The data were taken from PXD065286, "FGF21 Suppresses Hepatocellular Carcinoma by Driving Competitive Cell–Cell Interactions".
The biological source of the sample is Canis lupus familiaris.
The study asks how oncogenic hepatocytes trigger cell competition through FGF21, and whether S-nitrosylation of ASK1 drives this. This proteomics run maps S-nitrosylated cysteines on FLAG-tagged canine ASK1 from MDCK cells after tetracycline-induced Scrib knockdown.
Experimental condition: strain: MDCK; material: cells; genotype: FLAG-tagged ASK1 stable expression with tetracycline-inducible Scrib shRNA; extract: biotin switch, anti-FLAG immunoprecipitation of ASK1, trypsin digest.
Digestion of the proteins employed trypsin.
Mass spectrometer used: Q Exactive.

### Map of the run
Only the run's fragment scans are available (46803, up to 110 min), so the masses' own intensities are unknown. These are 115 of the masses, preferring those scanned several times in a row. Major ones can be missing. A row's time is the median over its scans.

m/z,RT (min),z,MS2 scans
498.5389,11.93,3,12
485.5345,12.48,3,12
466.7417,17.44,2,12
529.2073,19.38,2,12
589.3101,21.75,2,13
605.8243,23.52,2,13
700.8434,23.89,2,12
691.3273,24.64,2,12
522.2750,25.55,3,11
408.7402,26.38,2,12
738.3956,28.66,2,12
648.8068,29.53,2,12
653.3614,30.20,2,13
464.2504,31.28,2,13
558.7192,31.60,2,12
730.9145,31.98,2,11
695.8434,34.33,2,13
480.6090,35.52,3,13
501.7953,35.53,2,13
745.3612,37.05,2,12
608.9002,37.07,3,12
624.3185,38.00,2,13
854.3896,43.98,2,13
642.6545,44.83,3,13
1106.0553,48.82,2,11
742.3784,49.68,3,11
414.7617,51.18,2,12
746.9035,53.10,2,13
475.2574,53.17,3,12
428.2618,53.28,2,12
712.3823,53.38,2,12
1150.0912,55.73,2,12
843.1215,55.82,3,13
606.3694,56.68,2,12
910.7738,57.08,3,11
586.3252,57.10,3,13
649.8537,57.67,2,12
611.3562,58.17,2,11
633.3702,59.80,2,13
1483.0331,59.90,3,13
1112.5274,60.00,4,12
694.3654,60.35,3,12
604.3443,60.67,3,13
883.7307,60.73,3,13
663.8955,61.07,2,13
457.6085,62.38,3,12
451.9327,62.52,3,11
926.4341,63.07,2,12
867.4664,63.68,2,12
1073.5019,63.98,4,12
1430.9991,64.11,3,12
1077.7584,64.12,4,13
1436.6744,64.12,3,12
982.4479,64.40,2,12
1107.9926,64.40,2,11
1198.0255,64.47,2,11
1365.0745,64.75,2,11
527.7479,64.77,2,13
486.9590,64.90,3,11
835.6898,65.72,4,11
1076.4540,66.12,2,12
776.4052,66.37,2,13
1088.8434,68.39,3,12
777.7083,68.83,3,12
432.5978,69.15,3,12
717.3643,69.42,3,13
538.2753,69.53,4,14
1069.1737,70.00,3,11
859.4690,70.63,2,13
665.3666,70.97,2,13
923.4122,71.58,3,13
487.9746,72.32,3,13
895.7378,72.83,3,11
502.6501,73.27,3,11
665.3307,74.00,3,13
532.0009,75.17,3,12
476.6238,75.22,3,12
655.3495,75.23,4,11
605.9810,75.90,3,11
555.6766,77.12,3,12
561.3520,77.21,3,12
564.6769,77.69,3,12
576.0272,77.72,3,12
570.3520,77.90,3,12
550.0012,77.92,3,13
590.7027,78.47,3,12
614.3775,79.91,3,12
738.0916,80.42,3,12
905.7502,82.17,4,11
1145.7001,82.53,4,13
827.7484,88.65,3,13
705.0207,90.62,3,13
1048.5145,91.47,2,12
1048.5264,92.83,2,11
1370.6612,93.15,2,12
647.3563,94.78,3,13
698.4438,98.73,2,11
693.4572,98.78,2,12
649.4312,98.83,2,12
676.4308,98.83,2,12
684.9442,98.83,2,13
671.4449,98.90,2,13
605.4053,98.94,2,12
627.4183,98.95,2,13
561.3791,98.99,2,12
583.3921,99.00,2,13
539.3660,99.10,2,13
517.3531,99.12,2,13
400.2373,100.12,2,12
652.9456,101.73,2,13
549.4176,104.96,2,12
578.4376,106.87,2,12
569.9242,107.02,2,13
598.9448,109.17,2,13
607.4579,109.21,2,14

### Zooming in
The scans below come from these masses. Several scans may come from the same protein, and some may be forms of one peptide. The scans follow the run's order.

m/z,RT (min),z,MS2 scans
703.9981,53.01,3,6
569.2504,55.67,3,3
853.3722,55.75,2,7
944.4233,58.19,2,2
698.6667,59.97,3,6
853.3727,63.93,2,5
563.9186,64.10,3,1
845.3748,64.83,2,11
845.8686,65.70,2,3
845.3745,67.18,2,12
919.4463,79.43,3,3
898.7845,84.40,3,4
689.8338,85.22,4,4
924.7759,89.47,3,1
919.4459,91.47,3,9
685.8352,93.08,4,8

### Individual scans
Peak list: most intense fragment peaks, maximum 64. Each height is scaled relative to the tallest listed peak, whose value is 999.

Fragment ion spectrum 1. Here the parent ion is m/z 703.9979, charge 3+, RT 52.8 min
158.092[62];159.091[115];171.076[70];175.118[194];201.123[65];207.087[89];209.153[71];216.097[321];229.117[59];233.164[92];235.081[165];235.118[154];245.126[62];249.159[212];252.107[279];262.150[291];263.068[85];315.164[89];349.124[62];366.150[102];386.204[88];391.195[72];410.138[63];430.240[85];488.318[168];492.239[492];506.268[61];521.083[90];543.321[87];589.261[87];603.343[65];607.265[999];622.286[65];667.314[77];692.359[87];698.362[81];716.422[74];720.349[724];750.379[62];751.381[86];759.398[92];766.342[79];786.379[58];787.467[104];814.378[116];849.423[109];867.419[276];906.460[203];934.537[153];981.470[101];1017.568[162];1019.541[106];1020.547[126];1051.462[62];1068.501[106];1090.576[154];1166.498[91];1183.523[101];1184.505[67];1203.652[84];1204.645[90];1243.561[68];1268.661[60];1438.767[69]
Matches:
#1 IYKDM[+15.9949]FLDSNFLDTESR | secure
Protein: mitogen-activated protein kinase kinase kinase (MAP3K5, A0A8C0RVK6)
Peaks accounted for:
y1-NH3	158.092
y1	175.118
int. LD-CO	201.123
int. LD	229.117
y2-NH3	245.126
a2	249.159
y2	262.150
int. DM[+15.9949]	263.068
y3	391.195
int. DM[+15.9949]F	410.138
y4	492.239
y5-H2O	589.261
y5	607.265
b10^2	622.286
b5	667.314
y6	720.349
b6-CH4SO	750.379
a6	786.379
b6	814.378
y7	867.419
y8	981.470
y9-NH3	1051.462
y9	1068.501
y10-NH3	1166.498
y10	1183.523
b10	1243.561
Likely co-fragmented peptide: NHNIKPHWM[+15.9949]FALDSIIR/3 at m/z 703.36, with b2 252.107, b3 366.150, y4 488.318, y5 603.343, y7 787.467, y8 934.537

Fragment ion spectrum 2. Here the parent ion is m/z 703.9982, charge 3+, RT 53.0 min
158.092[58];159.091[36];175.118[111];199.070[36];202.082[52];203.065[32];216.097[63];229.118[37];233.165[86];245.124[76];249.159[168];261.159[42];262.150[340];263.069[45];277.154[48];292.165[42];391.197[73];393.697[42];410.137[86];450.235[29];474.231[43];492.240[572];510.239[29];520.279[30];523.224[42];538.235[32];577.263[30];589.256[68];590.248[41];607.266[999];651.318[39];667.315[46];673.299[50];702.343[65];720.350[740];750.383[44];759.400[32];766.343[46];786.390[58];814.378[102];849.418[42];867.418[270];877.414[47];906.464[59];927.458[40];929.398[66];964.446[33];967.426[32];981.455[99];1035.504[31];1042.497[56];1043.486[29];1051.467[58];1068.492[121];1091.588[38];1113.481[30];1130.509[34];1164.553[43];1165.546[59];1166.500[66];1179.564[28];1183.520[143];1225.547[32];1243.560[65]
Same precursor as scan 1 and at about the same time. Recurring here: scan 1's y3, y4, y5, y6, y7, y8, y9 and y10.
Matches:
#1 IYKDM[+15.9949]FLDSNFLDTESR | secure
Protein: mitogen-activated protein kinase kinase kinase (MAP3K5, A0A8C0RVK6)
Peaks accounted for:
y1-NH3	158.092
y1	175.118
int. SN	202.082
int. DS	203.065
int. LD	229.118
int. FL-CO	233.165
y2-NH3	245.124
a2	249.159
int. FL	261.159
y2	262.150
int. DM[+15.9949]	263.069
b2	277.154
int. YK	292.165
y3	391.197
int. DM[+15.9949]F	410.137
y4-H2O	474.231
y4	492.240
b4	520.279
int. DM[+15.9949]FL	523.224
int. KDM[+15.9949]F	538.235
y5-H2O	589.256
y5	607.266
b5	667.315
y6-H2O	702.343
y6	720.350
b6-CH4SO	750.383
b6	814.378
y7	867.418
b7	927.458
y8	981.455
b8	1042.497
y9-NH3	1051.467
y9	1068.492
y10-NH3	1166.500
b10-CH4SO	1179.564
y10	1183.520
b10-H2O	1225.547
b10	1243.560

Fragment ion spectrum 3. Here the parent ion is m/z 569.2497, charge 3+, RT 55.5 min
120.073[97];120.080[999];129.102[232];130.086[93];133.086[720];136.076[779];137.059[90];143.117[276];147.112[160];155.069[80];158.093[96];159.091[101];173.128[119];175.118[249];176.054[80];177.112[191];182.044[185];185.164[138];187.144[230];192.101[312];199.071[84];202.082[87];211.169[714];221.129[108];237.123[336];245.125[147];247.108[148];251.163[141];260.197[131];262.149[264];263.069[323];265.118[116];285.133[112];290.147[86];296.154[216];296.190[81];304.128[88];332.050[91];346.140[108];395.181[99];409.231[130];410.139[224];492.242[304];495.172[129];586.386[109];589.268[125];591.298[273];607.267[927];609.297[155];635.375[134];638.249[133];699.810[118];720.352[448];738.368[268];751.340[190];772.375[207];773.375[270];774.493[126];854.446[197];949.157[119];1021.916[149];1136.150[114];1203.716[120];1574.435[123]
Compared with scan 1, this peptide measures about 404.24 Da lighter. Shared peaks include that scan's y1, y2, y4, y5 and y6. Moved by the same mass: that scan's b5 to 263.069 (b2 here), b6 to 410.139 (b3 here).
Matches:
#1 DM[+15.9949]FLDSNFLDTESR | secure
Protein: mitogen-activated protein kinase kinase kinase (MAP3K5, A0A8C0RVK6)
Peaks accounted for:
immonium F	120.080
y1-NH3	158.093
y1	175.118
b2-CH4SO	199.071
y2-NH3	245.125
y2	262.149
b2	263.069
b3-CH4SO	346.140
b3	410.139
y4	492.242
y5	607.267
b5	638.249
y6	720.352

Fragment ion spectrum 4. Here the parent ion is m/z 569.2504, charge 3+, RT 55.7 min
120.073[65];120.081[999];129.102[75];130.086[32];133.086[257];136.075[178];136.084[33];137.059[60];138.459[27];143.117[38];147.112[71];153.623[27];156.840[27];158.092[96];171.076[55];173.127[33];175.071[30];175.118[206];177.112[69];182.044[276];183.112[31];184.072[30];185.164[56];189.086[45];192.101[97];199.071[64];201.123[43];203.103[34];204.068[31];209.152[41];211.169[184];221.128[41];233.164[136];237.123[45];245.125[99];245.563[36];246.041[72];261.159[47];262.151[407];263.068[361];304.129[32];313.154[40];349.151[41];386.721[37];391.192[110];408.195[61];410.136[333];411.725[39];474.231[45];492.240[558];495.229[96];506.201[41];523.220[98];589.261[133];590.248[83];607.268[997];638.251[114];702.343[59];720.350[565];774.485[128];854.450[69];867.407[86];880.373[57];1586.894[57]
Same precursor as scan 3 and at about the same time. Shared peaks include scan 3's b2, b3, b5, y1, y2, y4, y5 and y6.
Matches:
#1 DM[+15.9949]FLDSNFLDTESR | secure
Protein: mitogen-activated protein kinase kinase kinase (MAP3K5, A0A8C0RVK6)
Peaks accounted for:
immonium F	120.081
y1-NH3	158.092
y1	175.118
b2-CH4SO	199.071
int. FL-CO	233.164
y2-NH3	245.125
int. FL	261.159
y2	262.151
b2	263.068
int. SNF	349.151
y3	391.192
int. M[+15.9949]FL	408.195
b3	410.136
y4-H2O	474.231
y4	492.240
a4	495.229
b4	523.220
y5-H2O	589.261
y5	607.268
b5	638.251
y6-H2O	702.343
y6	720.350

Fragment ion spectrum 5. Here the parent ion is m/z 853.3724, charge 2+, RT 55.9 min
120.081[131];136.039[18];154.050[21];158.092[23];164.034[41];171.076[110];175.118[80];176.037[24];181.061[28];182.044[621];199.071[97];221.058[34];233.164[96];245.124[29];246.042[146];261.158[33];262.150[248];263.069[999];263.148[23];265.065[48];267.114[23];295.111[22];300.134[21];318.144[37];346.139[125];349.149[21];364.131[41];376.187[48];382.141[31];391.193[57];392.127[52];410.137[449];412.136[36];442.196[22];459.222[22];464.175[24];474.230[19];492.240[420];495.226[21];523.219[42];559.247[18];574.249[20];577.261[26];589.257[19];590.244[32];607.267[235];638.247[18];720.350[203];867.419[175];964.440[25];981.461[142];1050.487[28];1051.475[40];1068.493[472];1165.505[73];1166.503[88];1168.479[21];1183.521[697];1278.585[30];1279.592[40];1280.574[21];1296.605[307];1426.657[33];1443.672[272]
Same neutral mass as scan 4, at another charge and at about the same time. Recurring here: that scan's b4, b5, y1, y2, y3, y4, y5 and y6.
Matches:
#1 DM[+15.9949]FLDSNFLDTESR | secure
Protein: mitogen-activated protein kinase kinase kinase (MAP3K5, A0A8C0RVK6)
Peaks accounted for:
immonium F	120.081
y1-NH3	158.092
y1	175.118
b2-CH4SO	199.071
int. FL-CO	233.164
y2-NH3	245.124
int. FL	261.158
y2	262.150
b2	263.069
int. M[+15.9949]F-CO	267.114
int. M[+15.9949]F	295.111
b3-CH4SO	346.139
int. SNF	349.149
int. FLD	376.187
a3	382.141
y3	391.193
b3-H2O	392.127
b3	410.137
b4-CH4SO	459.222
int. DSNF	464.175
y4-H2O	474.230
y4	492.240
a4	495.226
b4	523.219
b5-CH4SO	574.249
y5-H2O	589.257
y5-NH3	590.244
y5	607.267
b5	638.247
y6	720.350
y7	867.419
y8-NH3	964.440
y8	981.461
y9-H2O	1050.487
y9-NH3	1051.475
y9	1068.493
y10-H2O	1165.505
y10-NH3	1166.503
y10	1183.521
y11-H2O	1278.585
y11-H2O 13C	1279.592
y11	1296.605
y12-NH3	1426.657
y12	1443.672

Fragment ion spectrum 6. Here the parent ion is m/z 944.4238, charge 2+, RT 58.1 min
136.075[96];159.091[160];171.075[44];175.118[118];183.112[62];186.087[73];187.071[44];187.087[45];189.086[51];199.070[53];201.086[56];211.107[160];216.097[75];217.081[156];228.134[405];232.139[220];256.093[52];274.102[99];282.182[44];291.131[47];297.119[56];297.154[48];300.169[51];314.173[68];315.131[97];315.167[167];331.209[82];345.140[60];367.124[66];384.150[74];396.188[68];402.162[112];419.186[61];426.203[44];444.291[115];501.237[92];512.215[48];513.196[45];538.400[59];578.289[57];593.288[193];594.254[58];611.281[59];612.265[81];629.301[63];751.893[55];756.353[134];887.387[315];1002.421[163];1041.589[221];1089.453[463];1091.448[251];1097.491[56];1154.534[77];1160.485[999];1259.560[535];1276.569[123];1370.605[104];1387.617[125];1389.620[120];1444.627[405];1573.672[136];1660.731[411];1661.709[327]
Matches:
#1 VQSEGQVASDMYC[+45.9877]LVGR | probable
Protein: mitogen-activated protein kinase kinase kinase (MAP3K5, A0A8C0RVK6)
Peaks accounted for:
immonium Y	136.075
y1	175.118
int. GQ	186.087
int. EG	187.071
int. SE-CO	189.086
int. SE-H2O	199.070
b2-NH3	211.107
int. QS	216.097
int. SE	217.081
b2	228.134
y2	232.139
int. SEG-H2O	256.093
int. SEG	274.102
int. EGQ-H2O	297.119
b3-H2O	297.154
int. EGQ	315.131
b3	315.167
y3	331.209
int. QSE	345.140
int. QSEG	402.162
b4-H2O	426.203
y4	444.291
b5	501.237
y5	593.288
b6-H2O	611.281
b6-NH3	612.265
y6	756.353
y7	887.387
y8	1002.421
y9	1089.453
y10	1160.485
y11	1259.560
y12-NH3	1370.605
y12	1387.617
y13	1444.627
y14	1573.672
y15	1660.731

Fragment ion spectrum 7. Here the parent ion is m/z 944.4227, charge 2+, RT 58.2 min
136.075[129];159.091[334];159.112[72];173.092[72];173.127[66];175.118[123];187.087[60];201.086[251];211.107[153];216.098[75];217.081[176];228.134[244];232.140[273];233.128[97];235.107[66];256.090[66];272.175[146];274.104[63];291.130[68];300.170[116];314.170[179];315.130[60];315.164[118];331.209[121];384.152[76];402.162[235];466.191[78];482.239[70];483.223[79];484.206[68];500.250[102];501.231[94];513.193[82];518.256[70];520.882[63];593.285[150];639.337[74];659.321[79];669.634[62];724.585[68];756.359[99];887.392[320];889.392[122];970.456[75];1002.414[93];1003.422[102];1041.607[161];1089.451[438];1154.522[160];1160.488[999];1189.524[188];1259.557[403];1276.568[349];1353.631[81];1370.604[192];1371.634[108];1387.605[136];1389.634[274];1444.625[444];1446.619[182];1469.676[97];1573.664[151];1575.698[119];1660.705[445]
Same precursor as scan 6 and at about the same time. The peaks in common include scan 6's y8, y9, y10, y11, y12, y13, y14 and y15.
Matches:
#1 VQSEGQVASDMYC[+45.9877]LVGR | probable
Protein: mitogen-activated protein kinase kinase kinase (MAP3K5, A0A8C0RVK6)
Peaks accounted for:
immonium Y	136.075
y1	175.118
b2-NH3	211.107
int. QS	216.098
int. SE	217.081
b2	228.134
y2	232.140
int. SEG-H2O	256.090
int. SEG	274.104
int. EGQ	315.130
b3	315.164
y3	331.209
int. QSEG	402.162
b5-H2O	483.223
b5-NH3	484.206
b5	501.231
y5	593.285
y6	756.359
y7	887.392
y8	1002.414
y8 13C	1003.422
y9	1089.451
y10	1160.488
y11	1259.557
y12-NH3	1370.604
y12	1387.605
y13	1444.625
y14	1573.664
y15	1660.705

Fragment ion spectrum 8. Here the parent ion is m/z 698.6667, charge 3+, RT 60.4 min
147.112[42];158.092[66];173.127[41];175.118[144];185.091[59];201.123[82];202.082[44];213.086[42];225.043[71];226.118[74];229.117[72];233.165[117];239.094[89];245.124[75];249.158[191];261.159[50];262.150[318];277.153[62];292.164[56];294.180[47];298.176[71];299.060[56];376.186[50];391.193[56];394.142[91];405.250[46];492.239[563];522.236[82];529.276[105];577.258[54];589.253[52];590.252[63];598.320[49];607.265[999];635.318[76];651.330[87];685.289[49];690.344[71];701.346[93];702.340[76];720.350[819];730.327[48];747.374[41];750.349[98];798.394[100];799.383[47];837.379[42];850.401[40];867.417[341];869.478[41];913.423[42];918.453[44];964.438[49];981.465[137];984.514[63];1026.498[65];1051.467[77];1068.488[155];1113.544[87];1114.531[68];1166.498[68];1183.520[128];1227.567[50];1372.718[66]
Against scan 1, the neutral mass is about 15.99 Da lighter. The peaks in common include that scan's y3, y4, y5, y6, y7, y8, y9 and y10. Moved by the same mass: that scan's b6 to 798.394, b10 to 1227.567.
Matches:
#1 IYKDMFLDSNFLDTESR | secure
Protein: mitogen-activated protein kinase kinase kinase (MAP3K5, A0A8C0RVK6)
Peaks accounted for:
y1-NH3	158.092
y1	175.118
int. LD-CO	201.123
int. SN	202.082
int. LD	229.117
int. FL-CO	233.165
y2-NH3	245.124
a2	249.158
int. FL	261.159
y2	262.150
b2	277.153
int. YK	292.164
int. FLD	376.186
y3	391.193
int. DMF	394.142
b3	405.250
y4	492.239
int. KDMF	522.236
y5-H2O	589.253
y5	607.265
y6-H2O	702.340
y6	720.350
b6	798.394
y7-NH3	850.401
y7	867.417
y8-NH3	964.438
y8	981.465
b8	1026.498
y9-NH3	1051.467
y9	1068.488
y10-NH3	1166.498
y10	1183.520
b10	1227.567

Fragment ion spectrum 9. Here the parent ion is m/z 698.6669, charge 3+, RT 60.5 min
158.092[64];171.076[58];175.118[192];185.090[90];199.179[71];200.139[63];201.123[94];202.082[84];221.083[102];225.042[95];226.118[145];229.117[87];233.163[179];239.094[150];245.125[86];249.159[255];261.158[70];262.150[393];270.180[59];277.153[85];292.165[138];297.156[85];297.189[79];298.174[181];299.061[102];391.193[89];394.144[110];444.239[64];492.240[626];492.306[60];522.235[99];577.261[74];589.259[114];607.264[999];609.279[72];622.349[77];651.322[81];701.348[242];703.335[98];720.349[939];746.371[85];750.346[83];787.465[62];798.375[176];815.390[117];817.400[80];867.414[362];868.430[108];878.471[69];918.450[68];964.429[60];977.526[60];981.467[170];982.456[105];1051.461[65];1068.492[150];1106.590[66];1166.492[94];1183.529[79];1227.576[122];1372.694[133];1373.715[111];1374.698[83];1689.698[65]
The same precursor as scan 8 and at about the same time. Recurring here: that scan's y3, y4, y5, y6, y7, y8, y9 and y10.
Matches:
#1 IYKDMFLDSNFLDTESR | secure
Protein: mitogen-activated protein kinase kinase kinase (MAP3K5, A0A8C0RVK6)
Peaks accounted for:
y1-NH3	158.092
y1	175.118
int. LD-CO	201.123
int. SN	202.082
int. LD	229.117
int. FL-CO	233.163
y2-NH3	245.125
a2	249.159
int. FL	261.158
y2	262.150
b2	277.153
int. YK	292.165
y3	391.193
int. DMF	394.144
y4	492.240
int. KDMF	522.235
y5-H2O	589.259
y5	607.264
b5	651.322
y6-NH3	703.335
y6	720.349
b6	798.375
y7	867.414
y8-NH3	964.429
y8	981.467
y16-NH3^2	982.456
y9-NH3	1051.461
y9	1068.492
y10-NH3	1166.492
y10	1183.529
b10	1227.576

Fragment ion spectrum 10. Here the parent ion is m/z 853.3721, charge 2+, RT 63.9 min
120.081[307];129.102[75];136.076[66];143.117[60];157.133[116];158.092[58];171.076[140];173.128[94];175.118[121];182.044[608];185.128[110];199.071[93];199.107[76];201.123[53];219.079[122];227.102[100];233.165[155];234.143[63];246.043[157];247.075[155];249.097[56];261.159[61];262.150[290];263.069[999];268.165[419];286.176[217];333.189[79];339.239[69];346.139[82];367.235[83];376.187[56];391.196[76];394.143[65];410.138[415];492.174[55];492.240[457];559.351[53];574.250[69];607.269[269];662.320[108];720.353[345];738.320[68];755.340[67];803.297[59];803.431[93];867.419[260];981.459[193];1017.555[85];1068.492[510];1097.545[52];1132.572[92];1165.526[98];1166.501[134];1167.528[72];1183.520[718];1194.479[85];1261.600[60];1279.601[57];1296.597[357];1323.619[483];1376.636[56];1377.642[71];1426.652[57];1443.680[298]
The same neutral mass as scan 4, in a different charge state, but 8 min later. Recurring here: that scan's b2, b3, y1, y2, y3, y4, y5 and y6.
Matches:
#1 DM[+15.9949]FLDSNFLDTESR | secure
Protein: mitogen-activated protein kinase kinase kinase (MAP3K5, A0A8C0RVK6)
Peaks accounted for:
immonium F	120.081
y1-NH3	158.092
y1	175.118
b2-CH4SO	199.071
int. FL-CO	233.165
int. FL	261.159
y2	262.150
b2	263.069
b3-CH4SO	346.139
int. FLD	376.187
y3	391.196
b3	410.138
y4	492.240
b5-CH4SO	574.250
y5	607.269
y6	720.353
y7	867.419
y8	981.459
y9	1068.492
y10-NH3	1166.501
y10	1183.520
y11	1296.597
y12-NH3	1426.652
y12	1443.680

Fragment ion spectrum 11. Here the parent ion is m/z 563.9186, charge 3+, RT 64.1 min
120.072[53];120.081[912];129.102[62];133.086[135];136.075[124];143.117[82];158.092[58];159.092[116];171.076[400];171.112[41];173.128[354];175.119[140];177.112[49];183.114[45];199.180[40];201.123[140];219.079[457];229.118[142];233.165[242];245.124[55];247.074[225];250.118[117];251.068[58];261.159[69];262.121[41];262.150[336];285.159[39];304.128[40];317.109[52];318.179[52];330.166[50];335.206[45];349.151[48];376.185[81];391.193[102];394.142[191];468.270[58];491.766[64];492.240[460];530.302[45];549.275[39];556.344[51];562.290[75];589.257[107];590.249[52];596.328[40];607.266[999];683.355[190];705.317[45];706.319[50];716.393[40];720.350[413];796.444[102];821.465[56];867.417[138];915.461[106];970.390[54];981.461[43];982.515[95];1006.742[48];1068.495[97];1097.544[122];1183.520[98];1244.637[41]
Compared with scan 3, this peptide measures about 15.99 Da lighter. The peaks in common include scan 3's y1, y2, y4, y5 and y6. Shifted by that mass: that scan's b2 to 247.074, b3 to 394.142.
Matches:
#1 DMFLDSNFLDTESR | secure
Protein: mitogen-activated protein kinase kinase kinase (MAP3K5, A0A8C0RVK6)
Peaks accounted for:
immonium F	120.081
y1-NH3	158.092
y1	175.119
int. LD-CO	201.123
a2	219.079
int. LD	229.118
int. FL-CO	233.165
y2-NH3	245.124
b2	247.074
int. FL	261.159
y2	262.150
int. DSN	317.109
int. LDT	330.166
int. SNF	349.151
int. FLD	376.185
y3	391.193
b3	394.142
y4	492.240
y5-H2O	589.257
y5	607.266
y6	720.350
y7	867.417
b8	970.390
y8	981.461
y9	1068.495
y10	1183.520

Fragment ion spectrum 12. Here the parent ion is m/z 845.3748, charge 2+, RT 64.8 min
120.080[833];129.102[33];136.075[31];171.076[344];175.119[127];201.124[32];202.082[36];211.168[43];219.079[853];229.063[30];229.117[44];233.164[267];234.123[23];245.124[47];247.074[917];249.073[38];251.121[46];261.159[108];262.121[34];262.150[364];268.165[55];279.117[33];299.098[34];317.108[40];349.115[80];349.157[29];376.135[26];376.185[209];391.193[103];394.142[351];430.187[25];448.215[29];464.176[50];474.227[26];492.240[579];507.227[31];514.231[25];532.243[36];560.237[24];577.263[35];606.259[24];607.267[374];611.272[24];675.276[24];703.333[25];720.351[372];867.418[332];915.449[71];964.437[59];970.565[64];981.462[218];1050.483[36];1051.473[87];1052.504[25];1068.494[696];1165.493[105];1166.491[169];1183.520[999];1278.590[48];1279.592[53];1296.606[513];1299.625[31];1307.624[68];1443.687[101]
Same neutral mass as scan 11, at another charge. Recurring here: scan 11's y3, y4, y5, y6, y7, y8, y9 and y10.
Matches:
#1 DMFLDSNFLDTESR | secure
Protein: mitogen-activated protein kinase kinase kinase (MAP3K5, A0A8C0RVK6)
Peaks accounted for:
immonium F	120.080
y1	175.119
int. LD-CO	201.124
int. SN	202.082
a2	219.079
b2-H2O	229.063
int. LD	229.117
int. FL-CO	233.164
y2-NH3	245.124
b2	247.074
int. MF-CO	251.121
int. FL	261.159
y2	262.150
int. MF	279.117
int. DSN-H2O	299.098
int. DSN	317.108
b3-H2O	376.135
int. FLD	376.185
y3	391.193
b3	394.142
int. DSNF	464.176
y4-H2O	474.227
y4	492.240
b4	507.227
y5	607.267
y6	720.351
y7	867.418
y8-NH3	964.437
y8	981.462
y9-H2O	1050.483
y9-NH3	1051.473
y9	1068.494
y10-NH3	1166.491
y10	1183.520
y11-H2O	1278.590
y11-H2O 13C	1279.592
y11	1296.606

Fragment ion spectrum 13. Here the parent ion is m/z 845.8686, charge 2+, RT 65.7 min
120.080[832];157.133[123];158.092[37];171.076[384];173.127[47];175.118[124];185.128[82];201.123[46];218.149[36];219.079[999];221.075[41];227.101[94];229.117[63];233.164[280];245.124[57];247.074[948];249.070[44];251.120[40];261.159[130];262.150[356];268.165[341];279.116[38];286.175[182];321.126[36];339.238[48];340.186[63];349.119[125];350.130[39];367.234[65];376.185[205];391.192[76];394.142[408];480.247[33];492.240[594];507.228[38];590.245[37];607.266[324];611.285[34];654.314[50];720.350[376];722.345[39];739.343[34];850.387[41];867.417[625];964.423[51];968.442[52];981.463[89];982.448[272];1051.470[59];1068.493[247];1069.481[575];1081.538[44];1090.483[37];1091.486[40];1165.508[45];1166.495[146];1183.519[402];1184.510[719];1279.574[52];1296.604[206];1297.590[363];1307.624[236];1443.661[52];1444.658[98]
Matches:
#1 DMFLDSN[+0.9840]FLDTESR | uncertain
#2 DMFLDSNFLDTESR with an M+1 precursor | uncertain
Protein: mitogen-activated protein kinase kinase kinase (MAP3K5, A0A8C0RVK6)
Peaks accounted for (first sequence):
immonium F	120.080
y1-NH3	158.092
y1	175.118
int. LD-CO	201.123
a2	219.079
int. LD	229.117
int. FL-CO	233.164
y2-NH3	245.124
b2	247.074
int. MF-CO	251.120
int. FL	261.159
y2	262.150
int. MF	279.116
int. FLD	376.185
y3	391.192
b3	394.142
y4	492.240
b4	507.228
y5-NH3	590.245
y5	607.266
y6	720.350
y7-NH3	850.387
y7	867.417
y8	982.448
y9-H2O	1051.470
y9	1069.481
y10-H2O	1166.495
y10	1184.510
y11-H2O	1279.574
y11	1297.590
y12	1444.658

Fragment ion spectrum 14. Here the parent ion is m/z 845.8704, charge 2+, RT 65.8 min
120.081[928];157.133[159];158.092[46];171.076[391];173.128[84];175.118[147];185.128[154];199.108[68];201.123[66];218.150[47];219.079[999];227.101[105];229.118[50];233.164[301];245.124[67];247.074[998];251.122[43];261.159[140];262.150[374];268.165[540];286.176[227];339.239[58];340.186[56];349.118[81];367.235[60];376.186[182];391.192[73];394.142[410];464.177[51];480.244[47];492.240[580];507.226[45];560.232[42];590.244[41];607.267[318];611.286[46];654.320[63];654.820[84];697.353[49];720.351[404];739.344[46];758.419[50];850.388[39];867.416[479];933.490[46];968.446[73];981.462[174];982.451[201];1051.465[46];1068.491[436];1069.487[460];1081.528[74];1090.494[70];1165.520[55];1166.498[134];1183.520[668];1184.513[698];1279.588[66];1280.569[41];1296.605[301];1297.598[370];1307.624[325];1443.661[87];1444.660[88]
Matches:
#1 DMFLDSNFLDTESR with an M+1 precursor | probable
Protein: mitogen-activated protein kinase kinase kinase (MAP3K5, A0A8C0RVK6)
Peaks accounted for:
immonium F	120.081
y1-NH3	158.092
y1	175.118
int. LD-CO	201.123
a2	219.079
int. LD	229.118
int. FL-CO	233.164
y2-NH3	245.124
b2	247.074
int. FL	261.159
y2	262.150
int. FLD	376.186
y3	391.192
b3	394.142
int. DSNF	464.177
y4	492.240
b4	507.226
y5-NH3	590.244
y5	607.267
y6	720.351
y7-NH3	850.388
y7	867.416
y8	981.462
y9-NH3	1051.465
y9	1068.491
y9 13C	1069.487
y10-NH3	1166.498
y10	1183.520
y10 13C	1184.513
y11-NH3	1279.588
y11	1296.605
y11 13C	1297.598
y12	1443.661
y12 13C	1444.660

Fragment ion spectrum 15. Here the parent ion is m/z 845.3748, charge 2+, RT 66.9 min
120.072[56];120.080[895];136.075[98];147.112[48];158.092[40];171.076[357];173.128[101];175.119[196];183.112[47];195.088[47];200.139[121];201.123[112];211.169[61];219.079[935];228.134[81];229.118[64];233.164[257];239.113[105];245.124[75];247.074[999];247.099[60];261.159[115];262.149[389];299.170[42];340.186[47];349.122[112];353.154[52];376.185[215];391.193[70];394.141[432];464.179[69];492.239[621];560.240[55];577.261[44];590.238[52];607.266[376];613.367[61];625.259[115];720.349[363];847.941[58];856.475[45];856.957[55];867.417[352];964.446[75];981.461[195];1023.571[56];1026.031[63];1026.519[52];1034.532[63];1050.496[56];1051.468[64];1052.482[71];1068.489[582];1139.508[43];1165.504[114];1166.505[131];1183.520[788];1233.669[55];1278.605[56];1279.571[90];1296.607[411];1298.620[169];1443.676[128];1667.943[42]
The same precursor as scan 12, but 2 min later. The peaks in common include that scan's y4, y5, y6, y7, y8, y9, y10 and y11.
Matches:
#1 DMFLDSNFLDTESR | secure
Protein: mitogen-activated protein kinase kinase kinase (MAP3K5, A0A8C0RVK6)
Peaks accounted for:
immonium F	120.080
y1-NH3	158.092
y1	175.119
int. LD-CO	201.123
a2	219.079
int. LD	229.118
int. FL-CO	233.164
y2-NH3	245.124
b2	247.074
int. FL	261.159
y2	262.149
int. FLD	376.185
y3	391.193
b3	394.141
int. DSNF	464.179
y4	492.239
y5-NH3	590.238
y5	607.266
y6	720.349
y7	867.417
y8	981.461
y9-NH3	1051.468
y9	1068.489
y10-H2O	1165.504
y10-H2O 13C	1166.505
y10	1183.520
y11-NH3	1279.571
y11	1296.607
y12	1443.676

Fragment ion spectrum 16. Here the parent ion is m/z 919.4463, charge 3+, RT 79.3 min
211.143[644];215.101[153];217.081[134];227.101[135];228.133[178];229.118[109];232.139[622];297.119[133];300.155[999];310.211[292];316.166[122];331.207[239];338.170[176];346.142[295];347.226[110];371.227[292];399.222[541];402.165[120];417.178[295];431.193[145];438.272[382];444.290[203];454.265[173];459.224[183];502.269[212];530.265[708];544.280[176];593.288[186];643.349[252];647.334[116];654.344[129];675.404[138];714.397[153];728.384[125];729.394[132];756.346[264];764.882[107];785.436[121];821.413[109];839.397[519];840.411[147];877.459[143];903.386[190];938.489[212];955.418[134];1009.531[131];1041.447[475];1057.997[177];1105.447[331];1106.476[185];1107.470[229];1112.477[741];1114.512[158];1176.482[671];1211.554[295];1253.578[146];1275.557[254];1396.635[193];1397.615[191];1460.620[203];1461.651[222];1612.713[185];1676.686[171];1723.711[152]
Compared with scan 6, the neutral mass is about 868.48 Da heavier. The peaks in common include scan 6's y2, y3, y4, y5 and y6.
Matches:
#1 ALDVMIPLVQSEGQVASDM[+15.9949]YC[+45.9877]LVGR | probable
Protein: mitogen-activated protein kinase kinase kinase (MAP3K5, A0A8C0RVK6)
Peaks accounted for:
y2	232.139
b3	300.155
int. PLV	310.211
y3	331.207
int. DVM	346.142
a4	371.227
b4	399.222
int. PLVQ	438.272
y4	444.290
int. LDVM	459.224
a5	502.269
b5	530.265
y5	593.288
b6	643.349
int. PLVQSE	654.344
y6	756.346
y7	903.386
y9-CH4SO	1041.447
y9	1105.447
y10-CH4SO	1112.477
y10	1176.482
y11-CH4SO	1211.554
y11	1275.557
y13-CH4SO	1396.635
y13	1460.620
y15-CH4SO	1612.713
y15	1676.686

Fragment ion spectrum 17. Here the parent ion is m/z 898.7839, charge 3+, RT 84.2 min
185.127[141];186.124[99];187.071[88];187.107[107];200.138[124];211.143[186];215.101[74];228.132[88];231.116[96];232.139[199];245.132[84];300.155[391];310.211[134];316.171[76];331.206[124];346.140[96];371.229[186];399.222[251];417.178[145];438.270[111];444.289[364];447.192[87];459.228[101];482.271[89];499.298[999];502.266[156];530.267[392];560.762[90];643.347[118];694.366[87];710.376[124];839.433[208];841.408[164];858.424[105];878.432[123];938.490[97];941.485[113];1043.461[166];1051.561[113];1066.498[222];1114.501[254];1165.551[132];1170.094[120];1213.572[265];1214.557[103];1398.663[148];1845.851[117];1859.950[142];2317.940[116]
Relative to scan 16, this peptide measures about 61.99 Da lighter. The peaks in common include scan 16's b3, b4, b5, b6, y2, y3 and y4. Shifted by that mass: that scan's y7 to 841.408, y9 to 1043.461, y10 to 1114.501, y11 to 1213.572, y13 to 1398.663.
Matches:
#1 ALDVMIPLVQSEGQVASDMYCLVGR | probable
Protein: mitogen-activated protein kinase kinase kinase (MAP3K5, A0A8C0RVK6)
Peaks accounted for:
b2	185.127
y2	232.139
b3	300.155
int. PLV	310.211
int. CLV	316.171
y3	331.206
int. DVM	346.140
a4	371.229
b4	399.222
int. PLVQ	438.270
y4	444.289
int. LDVM	459.228
a5	502.266
b5	530.267
b6	643.347
y6	710.376
y7	841.408
y9	1043.461
y10	1114.501
y11	1213.572
y13	1398.663

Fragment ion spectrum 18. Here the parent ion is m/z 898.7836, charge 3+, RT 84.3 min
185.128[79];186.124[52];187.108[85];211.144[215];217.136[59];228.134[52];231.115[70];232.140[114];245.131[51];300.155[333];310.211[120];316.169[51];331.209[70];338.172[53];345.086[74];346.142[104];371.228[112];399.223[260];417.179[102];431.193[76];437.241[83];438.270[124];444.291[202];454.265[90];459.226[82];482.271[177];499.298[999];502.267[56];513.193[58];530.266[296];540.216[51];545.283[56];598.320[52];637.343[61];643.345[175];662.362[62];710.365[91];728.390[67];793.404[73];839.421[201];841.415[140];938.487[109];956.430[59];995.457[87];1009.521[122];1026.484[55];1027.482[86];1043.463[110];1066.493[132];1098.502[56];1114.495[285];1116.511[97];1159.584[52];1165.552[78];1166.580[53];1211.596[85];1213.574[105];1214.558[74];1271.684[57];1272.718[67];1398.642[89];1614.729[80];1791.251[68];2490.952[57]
Same precursor as scan 17 and at about the same time. The peaks in common include that scan's y3, y4, y6, y7, y9, y10, y11 and y13.
Matches:
#1 ALDVMIPLVQSEGQVASDMYCLVGR | probable
Protein: mitogen-activated protein kinase kinase kinase (MAP3K5, A0A8C0RVK6)
Peaks accounted for:
b2	185.128
y2	232.140
b3	300.155
int. PLV	310.211
int. CLV	316.169
y3	331.209
int. DVM	346.142
a4	371.228
b4	399.223
int. PLVQ	438.270
y4	444.291
int. LDVM	459.226
a5	502.267
b5	530.266
b6	643.345
y6	710.365
y7	841.415
y8	956.430
y19^2	1026.484
y9	1043.463
y10	1114.495
y11	1213.574
y13	1398.642
y15	1614.729

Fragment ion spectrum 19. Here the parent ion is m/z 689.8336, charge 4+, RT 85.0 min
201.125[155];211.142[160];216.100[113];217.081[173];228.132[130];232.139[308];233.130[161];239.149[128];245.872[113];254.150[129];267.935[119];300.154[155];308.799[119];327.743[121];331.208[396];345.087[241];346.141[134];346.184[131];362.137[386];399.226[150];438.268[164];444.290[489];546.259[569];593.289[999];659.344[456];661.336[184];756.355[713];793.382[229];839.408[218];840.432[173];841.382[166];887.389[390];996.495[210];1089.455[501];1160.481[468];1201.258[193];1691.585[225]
Same neutral mass as scan 16, in a different charge state, but 6 min later. A modification may sit on another residue here, which would move the fragments between the two sites. The peaks in common include scan 16's b3, b4, y2, y3, y4, y5 and y6.
Matches:
#1 ALDVM[+15.9949]IPLVQSEGQVASDMYC[+45.9877]LVGR | probable
Protein: mitogen-activated protein kinase kinase kinase (MAP3K5, A0A8C0RVK6)
Peaks accounted for:
int. IP	211.142
int. SE	217.081
int. VQ	228.132
y2	232.139
b3	300.154
y3	331.208
int. DVM[+15.9949]	362.137
b4	399.226
int. PLVQ	438.268
y4	444.290
b5	546.259
y5	593.289
b6	659.344
y6	756.355
y7	887.389
y9	1089.455
y10	1160.481

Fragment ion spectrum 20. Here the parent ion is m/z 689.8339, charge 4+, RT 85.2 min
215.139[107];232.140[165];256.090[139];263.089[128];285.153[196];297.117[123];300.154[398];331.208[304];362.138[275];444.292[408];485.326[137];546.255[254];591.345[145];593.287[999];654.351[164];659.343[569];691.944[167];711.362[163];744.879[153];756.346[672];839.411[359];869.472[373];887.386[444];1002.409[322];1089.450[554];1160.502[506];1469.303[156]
The same precursor as scan 19 and at about the same time. Recurring here: that scan's y2, y3, y4, y5, y6, y7, y9 and y10.
Matches:
#1 ALDVM[+15.9949]IPLVQSEGQVASDMYC[+45.9877]LVGR | probable
Protein: mitogen-activated protein kinase kinase kinase (MAP3K5, A0A8C0RVK6)
Peaks accounted for:
y2	232.140
int. C[+45.9877]L	263.089
int. GQV	285.153
b3	300.154
y3	331.208
int. DVM[+15.9949]	362.138
y4	444.292
b5	546.255
y5	593.287
b6	659.343
y6	756.346
b8	869.472
y7	887.386
y8	1002.409
y9	1089.450
y10	1160.502

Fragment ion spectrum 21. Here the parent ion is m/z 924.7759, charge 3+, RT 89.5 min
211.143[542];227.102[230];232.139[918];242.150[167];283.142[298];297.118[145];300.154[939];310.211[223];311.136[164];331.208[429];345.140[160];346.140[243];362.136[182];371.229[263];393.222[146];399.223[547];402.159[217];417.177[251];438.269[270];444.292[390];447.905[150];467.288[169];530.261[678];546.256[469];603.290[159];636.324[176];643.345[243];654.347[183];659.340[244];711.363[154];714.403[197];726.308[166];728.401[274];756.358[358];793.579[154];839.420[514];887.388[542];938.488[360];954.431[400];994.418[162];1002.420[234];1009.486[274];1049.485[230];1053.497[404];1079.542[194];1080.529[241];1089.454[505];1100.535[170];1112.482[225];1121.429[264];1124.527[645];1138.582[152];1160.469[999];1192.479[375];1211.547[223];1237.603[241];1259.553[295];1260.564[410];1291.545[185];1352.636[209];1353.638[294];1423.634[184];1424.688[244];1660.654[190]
Relative to scan 16, this peptide measures about 15.99 Da heavier. The peaks in common include that scan's b3, b4, y2, y3, y4 and y6. Moved by the same mass: scan 16's b5 to 546.256, b6 to 659.340.
Matches:
#1 ALDVM[+15.9949]IP[+15.9949]LVQSEGQVASDMYC[+45.9877]LVGR | probable
Protein: mitogen-activated protein kinase kinase kinase (MAP3K5, A0A8C0RVK6)
Peaks accounted for:
y2	232.139
b3	300.154
y3	331.208
int. QSE	345.140
int. DVM[+15.9949]	362.136
a4	371.229
b4	399.223
int. QSEG	402.159
y4	444.292
b5	546.256
b6	659.340
y6	756.358
y7	887.388
y8	1002.420
y9	1089.454
y11	1259.553
y11 13C	1260.564

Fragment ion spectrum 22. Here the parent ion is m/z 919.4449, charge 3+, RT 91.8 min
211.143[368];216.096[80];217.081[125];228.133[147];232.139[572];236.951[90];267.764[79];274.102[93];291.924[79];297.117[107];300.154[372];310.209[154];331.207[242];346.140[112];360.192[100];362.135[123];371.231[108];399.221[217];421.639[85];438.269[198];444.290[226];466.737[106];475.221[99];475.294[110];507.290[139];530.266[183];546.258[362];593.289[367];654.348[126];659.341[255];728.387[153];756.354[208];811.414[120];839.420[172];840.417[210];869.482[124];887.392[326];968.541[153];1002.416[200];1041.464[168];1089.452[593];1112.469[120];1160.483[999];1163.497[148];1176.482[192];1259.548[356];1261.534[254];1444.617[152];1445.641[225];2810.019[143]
The same precursor as scan 16, but 13 min later. A modification may sit on another residue here, which would move the fragments between the two sites. Recurring here: that scan's b3, b4, y2, y3, y4, y5 and y6.
Matches:
#1 ALDVM[+15.9949]IPLVQSEGQVASDMYC[+45.9877]LVGR | probable
Protein: mitogen-activated protein kinase kinase kinase (MAP3K5, A0A8C0RVK6)
Peaks accounted for:
int. IP	211.143
int. QS	216.096
int. SE	217.081
int. VQ	228.133
y2	232.139
int. SEG	274.102
b3	300.154
int. PLV	310.209
y3	331.207
int. VM[+15.9949]I	360.192
int. DVM[+15.9949]	362.135
b4	399.221
int. PLVQ	438.269
y4	444.290
int. LDVM[+15.9949]	475.221
b5	546.258
y5	593.289
b6	659.341
y6	756.354
b8	869.482
y7	887.392
b9	968.541
y8	1002.416
y9	1089.452
y10	1160.483
y11	1259.548
y13	1444.617

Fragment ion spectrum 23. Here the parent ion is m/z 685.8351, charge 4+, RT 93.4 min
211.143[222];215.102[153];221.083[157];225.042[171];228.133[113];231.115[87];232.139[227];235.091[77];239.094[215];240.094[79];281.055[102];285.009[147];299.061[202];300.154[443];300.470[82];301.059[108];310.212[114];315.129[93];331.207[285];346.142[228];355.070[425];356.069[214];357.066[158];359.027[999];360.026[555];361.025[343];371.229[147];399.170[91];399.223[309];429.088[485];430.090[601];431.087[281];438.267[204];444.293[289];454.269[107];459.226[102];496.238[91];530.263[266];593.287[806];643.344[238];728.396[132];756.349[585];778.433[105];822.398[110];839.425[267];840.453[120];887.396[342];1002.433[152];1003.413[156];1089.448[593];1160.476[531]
Against scan 19, the neutral mass is about 15.99 Da lighter. Recurring here: scan 19's y2, y3, y4, y5, y6, y7, y9 and y10. Shifted by that mass: that scan's b5 to 530.263, b6 to 643.344.
Matches:
#1 ALDVMIPLVQSEGQVASDMYC[+45.9877]LVGR | probable
Protein: mitogen-activated protein kinase kinase kinase (MAP3K5, A0A8C0RVK6)
Peaks accounted for:
y2	232.139
b3	300.154
int. PLV	310.212
int. EGQ	315.129
y3	331.207
int. DVM	346.142
a4	371.229
b4	399.223
int. PLVQ	438.267
y4	444.293
int. LDVM	459.226
b5	530.263
y5	593.287
b6	643.344
y6	756.349
y7	887.396
y9	1089.448
y10	1160.476

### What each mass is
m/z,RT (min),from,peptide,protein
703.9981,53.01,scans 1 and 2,IYKDM[+15.9949]FLDSNFLDTESR,MAP3K5
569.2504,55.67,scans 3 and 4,DM[+15.9949]FLDSNFLDTESR,MAP3K5
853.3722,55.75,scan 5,DM[+15.9949]FLDSNFLDTESR,MAP3K5
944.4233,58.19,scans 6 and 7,VQSEGQVASDMYC[+45.9877]LVGR,MAP3K5
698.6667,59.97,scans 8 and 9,IYKDMFLDSNFLDTESR,MAP3K5
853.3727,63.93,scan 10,DM[+15.9949]FLDSNFLDTESR,MAP3K5
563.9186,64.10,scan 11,DMFLDSNFLDTESR,MAP3K5
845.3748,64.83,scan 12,DMFLDSNFLDTESR,MAP3K5
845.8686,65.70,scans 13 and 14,DMFLDSNFLDTESR with an M+1 precursor,MAP3K5
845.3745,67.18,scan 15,DMFLDSNFLDTESR,MAP3K5
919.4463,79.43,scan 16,ALDVMIPLVQSEGQVASDM[+15.9949]YC[+45.9877]LVGR,MAP3K5
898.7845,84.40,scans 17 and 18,ALDVMIPLVQSEGQVASDMYCLVGR,MAP3K5
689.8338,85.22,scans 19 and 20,ALDVM[+15.9949]IPLVQSEGQVASDMYC[+45.9877]LVGR,MAP3K5
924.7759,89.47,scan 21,ALDVM[+15.9949]IP[+15.9949]LVQSEGQVASDMYC[+45.9877]LVGR,MAP3K5
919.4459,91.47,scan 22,ALDVM[+15.9949]IPLVQSEGQVASDMYC[+45.9877]LVGR,MAP3K5
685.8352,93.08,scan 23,ALDVMIPLVQSEGQVASDMYC[+45.9877]LVGR,MAP3K5

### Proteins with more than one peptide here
- Scans 1, 2, 3, 4, 5, 6, 7, 8, 9, 10, 11, 12, 13, 14, 15, 16, 17, 18, 19, 20, 21, 22 and 23: 4 peptides of mitogen-activated protein kinase kinase kinase (MAP3K5, A0A8C0RVK6). These scans cover residues 363-404 of its 1366 residues.